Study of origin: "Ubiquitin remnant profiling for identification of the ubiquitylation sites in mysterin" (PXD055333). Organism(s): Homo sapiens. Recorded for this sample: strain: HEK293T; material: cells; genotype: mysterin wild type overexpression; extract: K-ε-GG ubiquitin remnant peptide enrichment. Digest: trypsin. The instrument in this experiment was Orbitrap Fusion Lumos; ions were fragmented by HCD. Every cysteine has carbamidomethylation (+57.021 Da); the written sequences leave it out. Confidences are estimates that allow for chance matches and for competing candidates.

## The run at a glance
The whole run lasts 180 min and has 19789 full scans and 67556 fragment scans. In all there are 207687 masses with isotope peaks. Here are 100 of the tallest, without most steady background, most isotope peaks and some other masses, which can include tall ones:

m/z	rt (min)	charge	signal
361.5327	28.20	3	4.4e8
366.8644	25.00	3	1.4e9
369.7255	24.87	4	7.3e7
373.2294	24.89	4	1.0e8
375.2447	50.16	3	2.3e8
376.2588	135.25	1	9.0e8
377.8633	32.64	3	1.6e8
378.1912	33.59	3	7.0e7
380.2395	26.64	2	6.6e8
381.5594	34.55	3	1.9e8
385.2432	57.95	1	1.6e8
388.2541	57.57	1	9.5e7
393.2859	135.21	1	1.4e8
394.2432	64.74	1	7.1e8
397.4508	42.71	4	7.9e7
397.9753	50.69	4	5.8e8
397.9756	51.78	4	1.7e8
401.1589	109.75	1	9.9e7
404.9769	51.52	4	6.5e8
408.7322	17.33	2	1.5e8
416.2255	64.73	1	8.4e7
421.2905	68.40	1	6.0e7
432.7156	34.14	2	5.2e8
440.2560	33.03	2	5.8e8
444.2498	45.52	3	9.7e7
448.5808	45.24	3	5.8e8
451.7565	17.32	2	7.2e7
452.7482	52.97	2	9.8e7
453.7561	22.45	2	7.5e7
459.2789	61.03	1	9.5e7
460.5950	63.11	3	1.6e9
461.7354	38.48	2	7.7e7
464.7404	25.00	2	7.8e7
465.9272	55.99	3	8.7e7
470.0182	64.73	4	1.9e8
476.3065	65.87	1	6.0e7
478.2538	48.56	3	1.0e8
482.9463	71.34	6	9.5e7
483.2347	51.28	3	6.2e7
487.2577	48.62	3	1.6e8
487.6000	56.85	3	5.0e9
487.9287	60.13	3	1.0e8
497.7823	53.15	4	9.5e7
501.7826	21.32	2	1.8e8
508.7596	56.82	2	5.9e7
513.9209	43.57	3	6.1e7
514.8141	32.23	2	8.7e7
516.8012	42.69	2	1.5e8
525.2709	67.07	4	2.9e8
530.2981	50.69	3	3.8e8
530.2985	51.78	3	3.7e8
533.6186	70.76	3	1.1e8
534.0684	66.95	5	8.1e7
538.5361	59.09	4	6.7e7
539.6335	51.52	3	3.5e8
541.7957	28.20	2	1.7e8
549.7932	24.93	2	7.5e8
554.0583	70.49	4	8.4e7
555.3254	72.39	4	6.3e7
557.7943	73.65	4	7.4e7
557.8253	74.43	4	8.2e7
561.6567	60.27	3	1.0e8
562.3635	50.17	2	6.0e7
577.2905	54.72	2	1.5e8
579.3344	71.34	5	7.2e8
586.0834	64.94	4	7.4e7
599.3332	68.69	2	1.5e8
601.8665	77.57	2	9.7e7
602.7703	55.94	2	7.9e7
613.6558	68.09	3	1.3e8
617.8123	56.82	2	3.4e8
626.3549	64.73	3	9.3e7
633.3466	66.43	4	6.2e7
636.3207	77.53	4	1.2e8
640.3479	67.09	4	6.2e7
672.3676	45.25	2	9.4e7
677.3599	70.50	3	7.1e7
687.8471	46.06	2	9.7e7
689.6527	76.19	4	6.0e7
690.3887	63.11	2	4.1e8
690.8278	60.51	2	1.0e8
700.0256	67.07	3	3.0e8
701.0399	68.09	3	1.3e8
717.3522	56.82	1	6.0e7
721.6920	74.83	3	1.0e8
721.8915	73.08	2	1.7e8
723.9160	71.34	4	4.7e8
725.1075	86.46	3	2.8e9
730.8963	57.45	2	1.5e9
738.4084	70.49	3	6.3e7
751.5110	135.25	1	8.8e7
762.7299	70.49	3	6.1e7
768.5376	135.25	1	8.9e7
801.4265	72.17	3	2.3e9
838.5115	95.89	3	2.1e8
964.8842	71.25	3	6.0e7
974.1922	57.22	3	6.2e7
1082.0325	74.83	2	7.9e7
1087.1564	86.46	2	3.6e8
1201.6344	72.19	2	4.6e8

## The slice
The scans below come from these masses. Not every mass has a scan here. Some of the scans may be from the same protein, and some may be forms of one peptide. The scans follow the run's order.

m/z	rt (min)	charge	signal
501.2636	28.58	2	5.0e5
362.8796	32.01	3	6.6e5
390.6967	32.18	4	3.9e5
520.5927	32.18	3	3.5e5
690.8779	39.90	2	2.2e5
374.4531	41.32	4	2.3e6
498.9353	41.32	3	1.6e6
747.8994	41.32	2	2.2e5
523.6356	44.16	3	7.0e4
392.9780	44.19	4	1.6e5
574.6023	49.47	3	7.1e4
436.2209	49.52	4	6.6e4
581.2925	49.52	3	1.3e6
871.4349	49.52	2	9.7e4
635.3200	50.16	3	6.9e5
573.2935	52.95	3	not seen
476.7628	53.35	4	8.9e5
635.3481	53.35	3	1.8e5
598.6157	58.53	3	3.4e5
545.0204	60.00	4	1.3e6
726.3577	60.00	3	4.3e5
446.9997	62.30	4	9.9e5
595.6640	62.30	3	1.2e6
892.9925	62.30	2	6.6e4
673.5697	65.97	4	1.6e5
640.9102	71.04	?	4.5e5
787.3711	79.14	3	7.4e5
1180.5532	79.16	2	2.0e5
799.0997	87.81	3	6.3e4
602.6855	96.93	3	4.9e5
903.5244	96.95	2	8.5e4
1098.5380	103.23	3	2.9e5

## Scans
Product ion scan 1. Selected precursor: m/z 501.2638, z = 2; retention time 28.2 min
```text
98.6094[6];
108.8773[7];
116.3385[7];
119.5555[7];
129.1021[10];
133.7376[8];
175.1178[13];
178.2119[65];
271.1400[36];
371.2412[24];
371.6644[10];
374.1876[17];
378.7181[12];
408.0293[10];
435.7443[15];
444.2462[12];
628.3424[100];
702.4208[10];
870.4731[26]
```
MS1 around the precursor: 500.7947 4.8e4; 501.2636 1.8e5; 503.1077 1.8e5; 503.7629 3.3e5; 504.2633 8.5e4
Peptide: MK[+114.0429]QEPVR
Match confidence: 98%
From: Rho-related GTP-binding protein RhoC (RHOC, P08134) (or a close relative)
Fragment ions: 628.34 (y_5), 870.47 (y_6), 371.24 (y_3), 374.19 (b_2), 435.74 (y_6 2+), 175.12 (y_1)

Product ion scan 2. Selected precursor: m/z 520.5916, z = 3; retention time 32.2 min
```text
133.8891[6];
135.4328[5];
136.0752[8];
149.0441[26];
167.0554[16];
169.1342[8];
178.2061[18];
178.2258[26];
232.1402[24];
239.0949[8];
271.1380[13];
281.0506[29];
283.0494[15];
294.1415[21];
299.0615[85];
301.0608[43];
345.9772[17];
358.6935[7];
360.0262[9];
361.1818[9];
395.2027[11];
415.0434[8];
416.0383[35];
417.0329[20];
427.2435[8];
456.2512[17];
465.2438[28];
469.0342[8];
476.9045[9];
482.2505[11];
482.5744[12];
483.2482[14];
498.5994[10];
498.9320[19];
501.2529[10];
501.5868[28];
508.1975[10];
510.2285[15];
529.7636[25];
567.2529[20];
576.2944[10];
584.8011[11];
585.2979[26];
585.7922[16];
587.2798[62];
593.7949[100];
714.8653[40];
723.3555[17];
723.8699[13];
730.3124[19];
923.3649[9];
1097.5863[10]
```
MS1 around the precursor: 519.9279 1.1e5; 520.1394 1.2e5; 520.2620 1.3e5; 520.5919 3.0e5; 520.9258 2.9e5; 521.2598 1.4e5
Peptide: MK[+114.0429]QEPVRSEEGR
Match confidence: 99%
From: Rho-related GTP-binding protein RhoC (RHOC, P08134)
Fragment ions: 593.79 (y_10 2+), 714.87 (y_11 2+), 465.24 (y_8 2+), 529.76 (y_9 2+), 232.14 (y_2), 483.25 (b_7-H2O 2+), 361.18 (y_3)

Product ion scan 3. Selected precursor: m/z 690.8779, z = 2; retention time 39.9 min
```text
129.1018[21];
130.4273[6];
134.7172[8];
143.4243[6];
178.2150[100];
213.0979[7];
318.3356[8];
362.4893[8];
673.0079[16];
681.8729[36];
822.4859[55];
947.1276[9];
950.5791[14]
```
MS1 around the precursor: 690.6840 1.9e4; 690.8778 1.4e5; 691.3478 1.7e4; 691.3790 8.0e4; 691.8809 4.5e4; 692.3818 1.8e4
Peptide: EDSVKPGAHLTVK
Match confidence: 60%
From: Heterogeneous nuclear ribonucleoprotein A3 (HNRNPA3, P51991), if the peptide is right
Fragment ions: 822.49 (y_8), 681.87 (precursor-H2O 2+), 129.10 (y_1-H2O), 950.58 (y_9)

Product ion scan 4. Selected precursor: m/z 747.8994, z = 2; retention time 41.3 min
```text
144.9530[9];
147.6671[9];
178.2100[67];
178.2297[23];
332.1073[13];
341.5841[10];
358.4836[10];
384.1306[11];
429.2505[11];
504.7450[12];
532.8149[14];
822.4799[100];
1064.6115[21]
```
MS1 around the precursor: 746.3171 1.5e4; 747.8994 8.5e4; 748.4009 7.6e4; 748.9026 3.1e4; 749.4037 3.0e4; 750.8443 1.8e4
Peptide: EDSVK[+114.0429]PGAHLTVK
Match confidence: 90%
From: Heterogeneous nuclear ribonucleoprotein A3 (HNRNPA3, P51991)
Fragment ions: 822.48 (y_8), 1064.61 (y_9), 532.81 (y_9 2+), 332.11 (b_3)

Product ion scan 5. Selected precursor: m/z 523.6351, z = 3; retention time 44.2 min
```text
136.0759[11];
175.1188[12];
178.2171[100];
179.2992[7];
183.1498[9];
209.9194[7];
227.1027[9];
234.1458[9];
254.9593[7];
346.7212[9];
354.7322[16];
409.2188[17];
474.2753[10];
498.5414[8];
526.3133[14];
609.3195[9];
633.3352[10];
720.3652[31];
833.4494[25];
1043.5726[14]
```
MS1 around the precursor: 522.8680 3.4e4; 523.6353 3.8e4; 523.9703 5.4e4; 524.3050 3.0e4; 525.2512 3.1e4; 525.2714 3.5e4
Peptide: KFLHPLLSSK[+114.0429]ER
Match confidence: 90%
From: Receptor expression-enhancing protein 3 (REEP3, Q6NUK4)
Fragment ions: 720.37 (y_5), 833.45 (y_6), 526.31 (b_4), 175.12 (y_1), 633.34 (y_4)

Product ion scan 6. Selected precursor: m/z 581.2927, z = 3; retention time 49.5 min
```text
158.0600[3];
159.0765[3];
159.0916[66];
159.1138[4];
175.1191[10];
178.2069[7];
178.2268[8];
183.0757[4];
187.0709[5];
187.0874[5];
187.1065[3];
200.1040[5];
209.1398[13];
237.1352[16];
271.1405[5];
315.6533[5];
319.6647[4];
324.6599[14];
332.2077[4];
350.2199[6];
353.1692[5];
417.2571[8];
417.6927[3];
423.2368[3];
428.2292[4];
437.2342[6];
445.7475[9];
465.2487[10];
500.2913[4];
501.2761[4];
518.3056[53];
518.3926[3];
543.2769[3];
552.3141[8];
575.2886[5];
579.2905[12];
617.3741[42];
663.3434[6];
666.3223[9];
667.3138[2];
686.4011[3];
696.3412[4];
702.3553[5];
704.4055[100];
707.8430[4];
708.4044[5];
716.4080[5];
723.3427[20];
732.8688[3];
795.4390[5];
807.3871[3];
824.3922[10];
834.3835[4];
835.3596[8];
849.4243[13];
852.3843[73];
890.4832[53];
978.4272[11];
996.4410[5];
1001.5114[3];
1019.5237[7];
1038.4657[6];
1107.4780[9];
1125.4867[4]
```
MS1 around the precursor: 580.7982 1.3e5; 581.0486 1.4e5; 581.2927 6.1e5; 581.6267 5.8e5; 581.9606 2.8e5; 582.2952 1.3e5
Peptide: HVLDNSGEWSVTK[+114.0429]R
Match confidence: 99%
From: Dephospho-CoA kinase domain-containing protein (DCAKD, Q8WVC6)
Fragment ions: 704.41 (y_5), 852.38 (b_8), 159.09 (immonium W), 518.31 (y_3), 890.48 (y_6), 617.37 (y_4), 723.34 (b_7), 237.14 (b_2), 324.66 (b_6-H2O 2+), 209.14 (a_2), 579.29 (b_5), 465.25 (b_4), 824.39 (a_8), 175.12 (y_1), 1107.48 (b_10-H2O), 666.32 (b_6), 445.75 (y_6 2+), 835.36 (b_8-NH3), 417.26 (y_2), 1019.52 (y_7), 437.23 (y_6-NH3 2+), 1038.47 (b_9), 350.22 (b_3), 575.29 (precursor-H2O 3+), 353.17 (b_7-H2O 2+), 187.07 (GE internal), 159.11 (SV-CO internal), 332.21 (b_3-H2O), 500.29 (y_3-H2O), 501.28 (y_3-NH3), 834.38 (b_8-H2O), 686.40 (y_5-H2O), 159.08 (GE-CO internal), 1001.51 (y_7-H2O), 187.11 (SV internal), 417.69 (b_8-H2O 2+)

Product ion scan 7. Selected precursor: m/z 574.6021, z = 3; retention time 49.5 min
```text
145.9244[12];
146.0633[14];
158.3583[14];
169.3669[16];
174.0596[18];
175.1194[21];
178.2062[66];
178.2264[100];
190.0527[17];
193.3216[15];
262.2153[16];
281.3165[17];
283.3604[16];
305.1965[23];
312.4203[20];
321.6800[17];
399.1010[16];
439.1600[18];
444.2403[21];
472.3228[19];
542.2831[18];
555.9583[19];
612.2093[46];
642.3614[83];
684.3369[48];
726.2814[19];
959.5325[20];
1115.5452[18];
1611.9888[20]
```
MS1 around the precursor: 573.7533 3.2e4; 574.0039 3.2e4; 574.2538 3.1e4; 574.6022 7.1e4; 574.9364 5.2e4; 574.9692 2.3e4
Peptide: [+42.0106]-MEGHDPK[+114.0429]EPEQLR
Match confidence: 90%
From: a variant or close relative of Heterogeneous nuclear ribonucleoprotein A3 (HNRNPA3, P51991)
Fragment ions: 642.36 (y_5), 612.21 (b_5), 175.12 (y_1), 439.16 (EGHD internal), 174.06 (b_1), 321.68 (y_5 2+), 146.06 (a_1)

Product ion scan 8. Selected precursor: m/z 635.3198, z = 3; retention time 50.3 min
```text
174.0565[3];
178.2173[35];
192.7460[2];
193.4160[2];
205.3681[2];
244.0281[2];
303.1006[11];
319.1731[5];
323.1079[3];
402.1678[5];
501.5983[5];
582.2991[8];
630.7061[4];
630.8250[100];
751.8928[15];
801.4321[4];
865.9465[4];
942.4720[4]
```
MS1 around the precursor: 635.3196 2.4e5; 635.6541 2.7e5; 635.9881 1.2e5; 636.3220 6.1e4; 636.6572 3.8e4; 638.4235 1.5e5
Peptide: [+42.0106]-MEVK[+114.0429]PPPGRPQPDSGR
Match confidence: 90%
From: Heterogeneous nuclear ribonucleoprotein A3 (HNRNPA3, P51991)
Fragment ions: 630.83 (y_12 2+), 751.89 (y_13 2+), 303.10 (b_2), 582.30 (y_11 2+), 501.60 (y_13 3+), 402.17 (b_3), 319.17 (y_3), 801.43 (y_14 2+), 865.95 (y_15 2+), 174.06 (b_1)

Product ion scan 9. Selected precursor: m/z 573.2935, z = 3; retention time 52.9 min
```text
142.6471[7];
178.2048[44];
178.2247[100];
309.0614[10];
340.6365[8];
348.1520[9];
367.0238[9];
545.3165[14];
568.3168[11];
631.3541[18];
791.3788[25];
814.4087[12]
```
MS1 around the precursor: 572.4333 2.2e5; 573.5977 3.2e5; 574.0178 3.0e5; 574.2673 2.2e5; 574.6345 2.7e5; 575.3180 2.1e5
Peptide: DSQK[+114.0429]QLLCGAAVGTR
Match confidence: 60%
From: Inosine-5'-monophosphate dehydrogenase 1 (IMPDH1, P20839), if the peptide is right
Fragment ions: 791.38 (y_8), 631.35 (y_7), 814.41 (b_6)

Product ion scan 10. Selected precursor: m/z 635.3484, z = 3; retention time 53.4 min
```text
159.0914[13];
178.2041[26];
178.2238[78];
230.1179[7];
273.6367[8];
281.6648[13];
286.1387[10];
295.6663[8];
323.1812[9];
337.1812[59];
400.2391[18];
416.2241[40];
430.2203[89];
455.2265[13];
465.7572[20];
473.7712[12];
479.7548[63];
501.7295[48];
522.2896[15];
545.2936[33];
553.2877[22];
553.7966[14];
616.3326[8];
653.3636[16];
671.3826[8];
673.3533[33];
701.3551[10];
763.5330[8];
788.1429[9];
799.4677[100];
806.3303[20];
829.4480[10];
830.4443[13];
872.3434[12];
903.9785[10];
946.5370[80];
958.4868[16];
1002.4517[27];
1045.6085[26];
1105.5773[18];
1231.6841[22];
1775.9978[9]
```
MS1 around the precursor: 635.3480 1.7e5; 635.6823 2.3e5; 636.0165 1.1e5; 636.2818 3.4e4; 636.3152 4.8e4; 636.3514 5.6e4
Peptide: LFLEMLEAKVGQEQLR
Match confidence: 60%
From: Isoform 1 of Steroid hormone receptor ERR2 (ESRRB, O95718-1), if the peptide is right
Fragment ions: 337.18 (y_5 2+), 673.35 (y_5), 545.29 (y_4), 1231.68 (b_11), 829.45 (y_7), 616.33 (b_11 2+)

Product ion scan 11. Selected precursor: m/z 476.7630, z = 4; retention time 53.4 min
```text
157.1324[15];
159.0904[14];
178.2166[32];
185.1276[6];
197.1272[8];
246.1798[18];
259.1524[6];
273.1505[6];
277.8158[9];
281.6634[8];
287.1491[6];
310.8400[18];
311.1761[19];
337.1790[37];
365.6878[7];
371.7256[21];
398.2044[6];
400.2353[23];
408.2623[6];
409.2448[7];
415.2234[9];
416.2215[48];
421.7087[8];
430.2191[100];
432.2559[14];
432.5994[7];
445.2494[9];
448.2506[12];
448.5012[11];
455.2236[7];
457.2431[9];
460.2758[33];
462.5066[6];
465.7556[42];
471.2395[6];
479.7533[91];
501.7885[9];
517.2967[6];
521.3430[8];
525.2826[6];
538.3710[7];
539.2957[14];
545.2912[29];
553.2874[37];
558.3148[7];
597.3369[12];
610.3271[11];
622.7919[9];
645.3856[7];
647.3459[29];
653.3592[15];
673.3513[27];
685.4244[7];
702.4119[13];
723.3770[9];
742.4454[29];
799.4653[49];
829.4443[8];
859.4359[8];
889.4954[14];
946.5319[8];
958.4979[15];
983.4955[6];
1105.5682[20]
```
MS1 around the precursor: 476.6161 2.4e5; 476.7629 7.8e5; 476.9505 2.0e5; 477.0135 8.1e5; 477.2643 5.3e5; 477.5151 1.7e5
Peptide: LFLEMLEAKVGQEQLR
Match confidence: 60%
From: Isoform 1 of Steroid hormone receptor ERR2 (ESRRB, O95718-1), if the peptide is right
Fragment ions: 337.18 (y_5 2+), 545.29 (y_4), 673.35 (y_5), 415.22 (y_7 2+), 829.44 (y_7), 365.69 (y_6 2+), 273.15 (y_4 2+)

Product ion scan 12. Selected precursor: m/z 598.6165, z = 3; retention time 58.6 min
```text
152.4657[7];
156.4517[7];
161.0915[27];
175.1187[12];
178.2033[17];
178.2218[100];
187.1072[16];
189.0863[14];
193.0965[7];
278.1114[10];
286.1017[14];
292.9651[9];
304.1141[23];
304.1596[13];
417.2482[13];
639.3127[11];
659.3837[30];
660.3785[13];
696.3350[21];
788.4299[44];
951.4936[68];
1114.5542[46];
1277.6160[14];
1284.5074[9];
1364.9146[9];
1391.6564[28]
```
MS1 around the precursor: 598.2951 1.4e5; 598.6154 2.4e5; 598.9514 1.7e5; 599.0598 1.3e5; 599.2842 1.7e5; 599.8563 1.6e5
Peptide: TSDVGGYYYEK[+114.0429]IER
Match confidence: 99%
From: Microtubule-associated protein 1B (MAP1B, P46821)
Fragment ions: 951.49 (y_6), 1114.55 (y_7), 788.43 (y_5), 659.38 (y_4), 1391.66 (y_10), 161.09 (a_2), 304.11 (b_3), 696.34 (y_10 2+), 286.10 (b_3-H2O), 1277.62 (y_8), 189.09 (b_2), 304.16 (y_2), 417.25 (y_3), 175.12 (y_1), 639.31 (y_8 2+), 278.11 (GGY internal)

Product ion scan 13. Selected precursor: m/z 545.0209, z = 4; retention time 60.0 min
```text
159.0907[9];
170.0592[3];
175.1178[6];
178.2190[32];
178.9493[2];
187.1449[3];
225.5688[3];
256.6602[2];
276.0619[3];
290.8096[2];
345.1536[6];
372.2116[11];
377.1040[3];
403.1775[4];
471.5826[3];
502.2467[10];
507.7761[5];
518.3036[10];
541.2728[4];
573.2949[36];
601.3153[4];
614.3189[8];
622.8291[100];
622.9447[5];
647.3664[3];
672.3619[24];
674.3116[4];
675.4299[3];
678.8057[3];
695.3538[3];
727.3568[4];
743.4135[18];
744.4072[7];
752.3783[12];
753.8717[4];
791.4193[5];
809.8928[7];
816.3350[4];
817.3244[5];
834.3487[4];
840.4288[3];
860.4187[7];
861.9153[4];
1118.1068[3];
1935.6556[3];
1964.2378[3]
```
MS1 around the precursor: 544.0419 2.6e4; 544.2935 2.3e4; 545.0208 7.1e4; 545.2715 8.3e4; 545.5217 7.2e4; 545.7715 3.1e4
Peptide: WGTLTDCVVMRDPQTK[+114.0429]R
Match confidence: 99%
From: Heterogeneous nuclear ribonucleoprotein A3 (HNRNPA3, P51991)
Fragment ions: 622.83 (y_9 2+), 573.29 (y_8 2+), 672.36 (y_10 2+), 743.41 (y_5), 752.38 (y_11 2+), 372.21 (y_5 2+), 518.30 (y_3), 502.25 (VMRD internal), 159.09 (immonium W), 614.32 (y_9-NH3 2+), 860.42 (y_13 2+), 809.89 (y_12 2+), 175.12 (y_1), 345.15 (b_3), 507.78 (y_7 2+), 674.31 (b_6), 816.34 (b_7-H2O), 834.35 (b_7), 541.27 (b_5-H2O), 403.18 (MRD internal), 840.43 (y_6-H2O), 276.06 (DC internal)

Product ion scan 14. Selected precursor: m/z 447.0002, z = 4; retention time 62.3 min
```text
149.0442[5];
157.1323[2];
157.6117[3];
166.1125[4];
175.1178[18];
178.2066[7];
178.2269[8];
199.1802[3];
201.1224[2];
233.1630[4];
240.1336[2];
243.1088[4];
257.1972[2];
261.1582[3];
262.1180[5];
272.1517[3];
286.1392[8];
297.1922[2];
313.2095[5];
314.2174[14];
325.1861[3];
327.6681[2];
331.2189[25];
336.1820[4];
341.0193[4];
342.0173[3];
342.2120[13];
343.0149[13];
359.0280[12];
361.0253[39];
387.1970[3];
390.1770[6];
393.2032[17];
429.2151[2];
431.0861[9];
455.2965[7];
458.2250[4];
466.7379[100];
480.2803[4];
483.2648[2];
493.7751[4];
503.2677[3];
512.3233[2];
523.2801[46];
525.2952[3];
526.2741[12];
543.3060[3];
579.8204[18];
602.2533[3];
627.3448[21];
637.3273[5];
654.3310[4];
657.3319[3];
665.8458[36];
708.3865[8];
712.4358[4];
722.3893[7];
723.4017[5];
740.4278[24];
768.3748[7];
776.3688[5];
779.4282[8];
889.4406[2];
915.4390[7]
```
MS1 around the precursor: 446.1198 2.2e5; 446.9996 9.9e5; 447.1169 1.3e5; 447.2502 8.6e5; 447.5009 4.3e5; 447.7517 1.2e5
Peptide: K[+114.0429]VLGDLIFNQPDRR
Match confidence: 99%
From: Dephospho-CoA kinase domain-containing protein (DCAKD, Q8WVC6)
Fragment ions: 466.74 (y_7 2+), 523.28 (y_8 2+), 665.85 (y_11 2+), 331.22 (y_2), 740.43 (b_6), 627.34 (b_5), 579.82 (y_9 2+), 175.12 (y_1), 393.20 (y_6 2+), 314.22 (a_2), 342.21 (b_2), 526.27 (y_4-NH3), 286.14 (LGD internal), 915.44 (y_7-NH3), 722.39 (y_12 2+), 455.30 (b_3), 768.37 (y_6-NH3), 390.18 (FNQ internal), 313.21 (y_2-H2O), 262.12 (FN internal), 637.33 (y_10 2+), 723.40 (b_6-NH3), 233.16 (IF-CO internal), 458.23 (y_7-NH3 2+), 166.11 (y_2 2+), 654.33 (y_5-NH3), 712.44 (a_6), 336.18 (y_5 2+), 243.11 (NQ internal), 261.16 (IF internal), 325.19 (b_2-NH3), 657.33 (y_11-NH3 2+), 272.15 (y_4 2+), 327.67 (y_5-NH3 2+), 429.22 (y_3-NH3), 512.32 (b_4)

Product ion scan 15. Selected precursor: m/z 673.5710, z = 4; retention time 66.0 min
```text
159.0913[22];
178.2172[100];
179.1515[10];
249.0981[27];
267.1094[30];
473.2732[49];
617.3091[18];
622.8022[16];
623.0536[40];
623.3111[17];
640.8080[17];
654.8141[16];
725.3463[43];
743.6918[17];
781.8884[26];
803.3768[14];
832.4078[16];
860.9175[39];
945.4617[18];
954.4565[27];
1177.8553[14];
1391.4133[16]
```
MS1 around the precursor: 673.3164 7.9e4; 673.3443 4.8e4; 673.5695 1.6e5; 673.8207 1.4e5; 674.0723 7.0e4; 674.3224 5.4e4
Peptide: EHFEK[+114.0429]WGTLTDCVVMRDPQTK
Match confidence: 90%
From: Heterogeneous nuclear ribonucleoprotein A3 (HNRNPA3, P51991)
Fragment ions: 473.27 (y_4), 725.35 (y_12 2+), 860.92 (y_15 2+), 267.11 (b_2), 249.10 (b_2-H2O), 781.89 (y_13 2+), 159.09 (immonium W), 617.31 (y_10 2+), 832.41 (y_14 2+)

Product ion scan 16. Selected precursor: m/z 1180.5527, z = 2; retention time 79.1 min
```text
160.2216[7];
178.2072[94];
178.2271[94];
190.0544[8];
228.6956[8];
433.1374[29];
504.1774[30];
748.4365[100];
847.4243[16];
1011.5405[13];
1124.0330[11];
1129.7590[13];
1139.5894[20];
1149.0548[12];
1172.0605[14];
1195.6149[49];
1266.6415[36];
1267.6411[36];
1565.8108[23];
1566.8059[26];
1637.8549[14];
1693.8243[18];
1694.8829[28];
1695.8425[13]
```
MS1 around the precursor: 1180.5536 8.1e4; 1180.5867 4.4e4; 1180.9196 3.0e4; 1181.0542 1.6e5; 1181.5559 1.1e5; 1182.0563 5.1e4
Peptide: [+42.0106]-M[+15.9949]EGGAYGAGK[+114.0429]AGGAFDPYTLVR
Match confidence: 90%
From: Synaptogyrin-1 (SYNGR1, O43759)
Fragment ions: 748.44 (y_6), 1195.61 (y_11), 1267.64 (y_12 M+1), 1266.64 (y_12), 504.18 (b_5), 433.14 (b_4), 1566.81 (y_14 M+1), 1565.81 (y_14), 847.42 (y_16 2+), 1172.06 (precursor-NH3 2+), 190.05 (b_1)

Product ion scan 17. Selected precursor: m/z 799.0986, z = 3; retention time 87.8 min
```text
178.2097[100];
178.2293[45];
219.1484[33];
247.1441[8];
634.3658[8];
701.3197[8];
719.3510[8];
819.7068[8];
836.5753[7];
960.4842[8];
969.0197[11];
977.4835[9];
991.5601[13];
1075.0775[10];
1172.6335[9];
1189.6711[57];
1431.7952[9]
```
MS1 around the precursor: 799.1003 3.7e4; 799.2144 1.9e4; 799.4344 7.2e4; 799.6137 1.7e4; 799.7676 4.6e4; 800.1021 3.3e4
Peptide: FVGGVYGGNIK[+114.0429]PTPFLCLTLK
Match confidence: 90%
From: Pre-mRNA-splicing factor 38A (PRPF38A, Q8NAV1)
Fragment ions: 1189.67 (y_10), 219.15 (a_2), 991.56 (y_8), 1075.08 (y_19 2+), 1431.80 (y_11), 1172.63 (y_10-NH3), 719.35 (b_8-H2O), 634.37 (y_5), 247.14 (b_2)

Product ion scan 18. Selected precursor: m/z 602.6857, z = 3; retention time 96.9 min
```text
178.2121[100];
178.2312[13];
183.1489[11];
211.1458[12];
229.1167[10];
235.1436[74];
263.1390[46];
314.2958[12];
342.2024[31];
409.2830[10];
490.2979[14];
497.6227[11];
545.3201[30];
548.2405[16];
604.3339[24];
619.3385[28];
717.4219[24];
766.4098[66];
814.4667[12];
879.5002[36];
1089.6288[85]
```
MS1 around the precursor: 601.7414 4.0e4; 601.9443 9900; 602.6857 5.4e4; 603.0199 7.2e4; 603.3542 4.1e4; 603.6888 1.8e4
Peptide: YVILDIPLLFETK[+114.0429]K
Match confidence: 99%
From: Dephospho-CoA kinase domain-containing protein (DCAKD, Q8WVC6)
Fragment ions: 1089.63 (y_8), 235.14 (a_2), 766.41 (y_5), 263.14 (b_2), 879.50 (y_6), 342.20 (ILD internal), 545.32 (y_8 2+), 619.34 (y_4), 717.42 (b_6), 604.33 (b_5), 490.30 (y_3), 211.15 (IP internal), 814.47 (b_7), 183.15 (IP-CO internal), 229.12 (LD internal)

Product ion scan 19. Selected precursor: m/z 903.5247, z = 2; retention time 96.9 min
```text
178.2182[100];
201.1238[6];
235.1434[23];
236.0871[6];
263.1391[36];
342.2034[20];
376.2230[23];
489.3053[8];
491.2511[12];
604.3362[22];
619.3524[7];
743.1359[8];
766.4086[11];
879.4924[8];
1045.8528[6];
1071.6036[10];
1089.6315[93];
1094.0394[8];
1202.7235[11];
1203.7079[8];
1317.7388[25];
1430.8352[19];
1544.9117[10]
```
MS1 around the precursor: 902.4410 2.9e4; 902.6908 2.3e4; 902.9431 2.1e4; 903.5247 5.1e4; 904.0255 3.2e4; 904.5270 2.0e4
The same neutral mass as scan 18, at another charge and at about the same time. The peaks in common include scan 18's b_2, b_5, y_5, y_6 and y_8.
Peptide: YVILDIPLLFETK[+114.0429]K
Match confidence: 98%
From: Dephospho-CoA kinase domain-containing protein (DCAKD, Q8WVC6)
Fragment ions: 1089.63 (y_8), 263.14 (b_2), 1317.74 (y_10), 376.22 (b_3), 235.14 (a_2), 604.34 (b_5), 342.20 (ILD internal), 1430.84 (y_11), 491.25 (LFET internal), 1202.72 (y_9), 766.41 (y_5), 879.49 (y_6), 489.31 (b_4)

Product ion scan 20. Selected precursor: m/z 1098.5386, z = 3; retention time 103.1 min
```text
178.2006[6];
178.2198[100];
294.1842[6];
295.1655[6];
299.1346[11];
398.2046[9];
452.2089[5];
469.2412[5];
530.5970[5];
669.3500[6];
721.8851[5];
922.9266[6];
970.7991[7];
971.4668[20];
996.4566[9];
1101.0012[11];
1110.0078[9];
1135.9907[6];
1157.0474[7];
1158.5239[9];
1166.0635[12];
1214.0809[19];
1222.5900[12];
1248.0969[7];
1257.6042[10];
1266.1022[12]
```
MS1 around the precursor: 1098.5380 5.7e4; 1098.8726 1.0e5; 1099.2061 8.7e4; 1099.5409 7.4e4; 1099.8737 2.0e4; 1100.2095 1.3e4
Peptide: no peptide assigned

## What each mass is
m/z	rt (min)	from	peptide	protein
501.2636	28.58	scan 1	MK[+114.0429]QEPVR	RHOC (or a close relative)
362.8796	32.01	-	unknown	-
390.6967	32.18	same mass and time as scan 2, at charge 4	MK[+114.0429]QEPVRSEEGR	RHOC
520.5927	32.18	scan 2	MK[+114.0429]QEPVRSEEGR	RHOC
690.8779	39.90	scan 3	EDSVKPGAHLTVK (uncertain)	HNRNPA3, if the peptide is right
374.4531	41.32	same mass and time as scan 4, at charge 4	EDSVK[+114.0429]PGAHLTVK	HNRNPA3
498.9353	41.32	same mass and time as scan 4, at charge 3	EDSVK[+114.0429]PGAHLTVK	HNRNPA3
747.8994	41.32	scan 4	EDSVK[+114.0429]PGAHLTVK	HNRNPA3
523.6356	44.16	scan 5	KFLHPLLSSK[+114.0429]ER	REEP3
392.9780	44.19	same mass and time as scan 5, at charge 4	KFLHPLLSSK[+114.0429]ER	REEP3
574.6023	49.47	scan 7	[+42.0106]-MEGHDPK[+114.0429]EPEQLR	a variant or close relative of HNRNPA3
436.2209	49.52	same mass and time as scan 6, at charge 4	HVLDNSGEWSVTK[+114.0429]R	DCAKD
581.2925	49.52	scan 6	HVLDNSGEWSVTK[+114.0429]R	DCAKD
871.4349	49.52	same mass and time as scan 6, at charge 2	HVLDNSGEWSVTK[+114.0429]R	DCAKD
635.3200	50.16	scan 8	[+42.0106]-MEVK[+114.0429]PPPGRPQPDSGR	HNRNPA3
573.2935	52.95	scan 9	DSQK[+114.0429]QLLCGAAVGTR (uncertain)	IMPDH1, if the peptide is right
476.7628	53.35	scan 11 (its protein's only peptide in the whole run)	LFLEMLEAKVGQEQLR (uncertain)	ESRRB, if the peptide is right (rests on one peptide)
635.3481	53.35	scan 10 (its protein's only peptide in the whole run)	LFLEMLEAKVGQEQLR (uncertain)	ESRRB, if the peptide is right (rests on one peptide)
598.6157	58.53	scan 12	TSDVGGYYYEK[+114.0429]IER	MAP1B
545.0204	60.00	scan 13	WGTLTDCVVMRDPQTK[+114.0429]R	HNRNPA3
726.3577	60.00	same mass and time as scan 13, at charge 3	WGTLTDCVVMRDPQTK[+114.0429]R	HNRNPA3
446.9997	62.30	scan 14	K[+114.0429]VLGDLIFNQPDRR	DCAKD
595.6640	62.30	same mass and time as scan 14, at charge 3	K[+114.0429]VLGDLIFNQPDRR	DCAKD
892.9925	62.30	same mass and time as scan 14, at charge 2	K[+114.0429]VLGDLIFNQPDRR	DCAKD
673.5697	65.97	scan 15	EHFEK[+114.0429]WGTLTDCVVMRDPQTK	HNRNPA3
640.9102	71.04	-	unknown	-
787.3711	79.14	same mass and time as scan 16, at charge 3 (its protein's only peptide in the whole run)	[+42.0106]-M[+15.9949]EGGAYGAGK[+114.0429]AGGAFDPYTLVR	SYNGR1 (rests on one peptide)
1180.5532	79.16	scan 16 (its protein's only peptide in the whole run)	[+42.0106]-M[+15.9949]EGGAYGAGK[+114.0429]AGGAFDPYTLVR	SYNGR1 (rests on one peptide)
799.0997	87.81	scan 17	FVGGVYGGNIK[+114.0429]PTPFLCLTLK	PRPF38A
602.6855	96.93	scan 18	YVILDIPLLFETK[+114.0429]K	DCAKD
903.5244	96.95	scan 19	YVILDIPLLFETK[+114.0429]K	DCAKD
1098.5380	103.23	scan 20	unknown	-

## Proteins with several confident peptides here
- Scans 1 and 2: 2 peptides of Rho-related GTP-binding protein RhoC (RHOC, P08134). These scans cover residues 134-145 of its 193 residues. 1 of the peptides could also come from a close relative.
- Scans 4, 7, 8, 13 and 15: 5 peptides of Heterogeneous nuclear ribonucleoprotein A3 (HNRNPA3, P51991) or of its close relatives. Scan 3 may belong here too.
- Scans 6, 14, 18 and 19: 3 peptides of Dephospho-CoA kinase domain-containing protein (DCAKD, Q8WVC6). These scans cover residues 67-80, 109-122 and 174-187 of its 231 residues.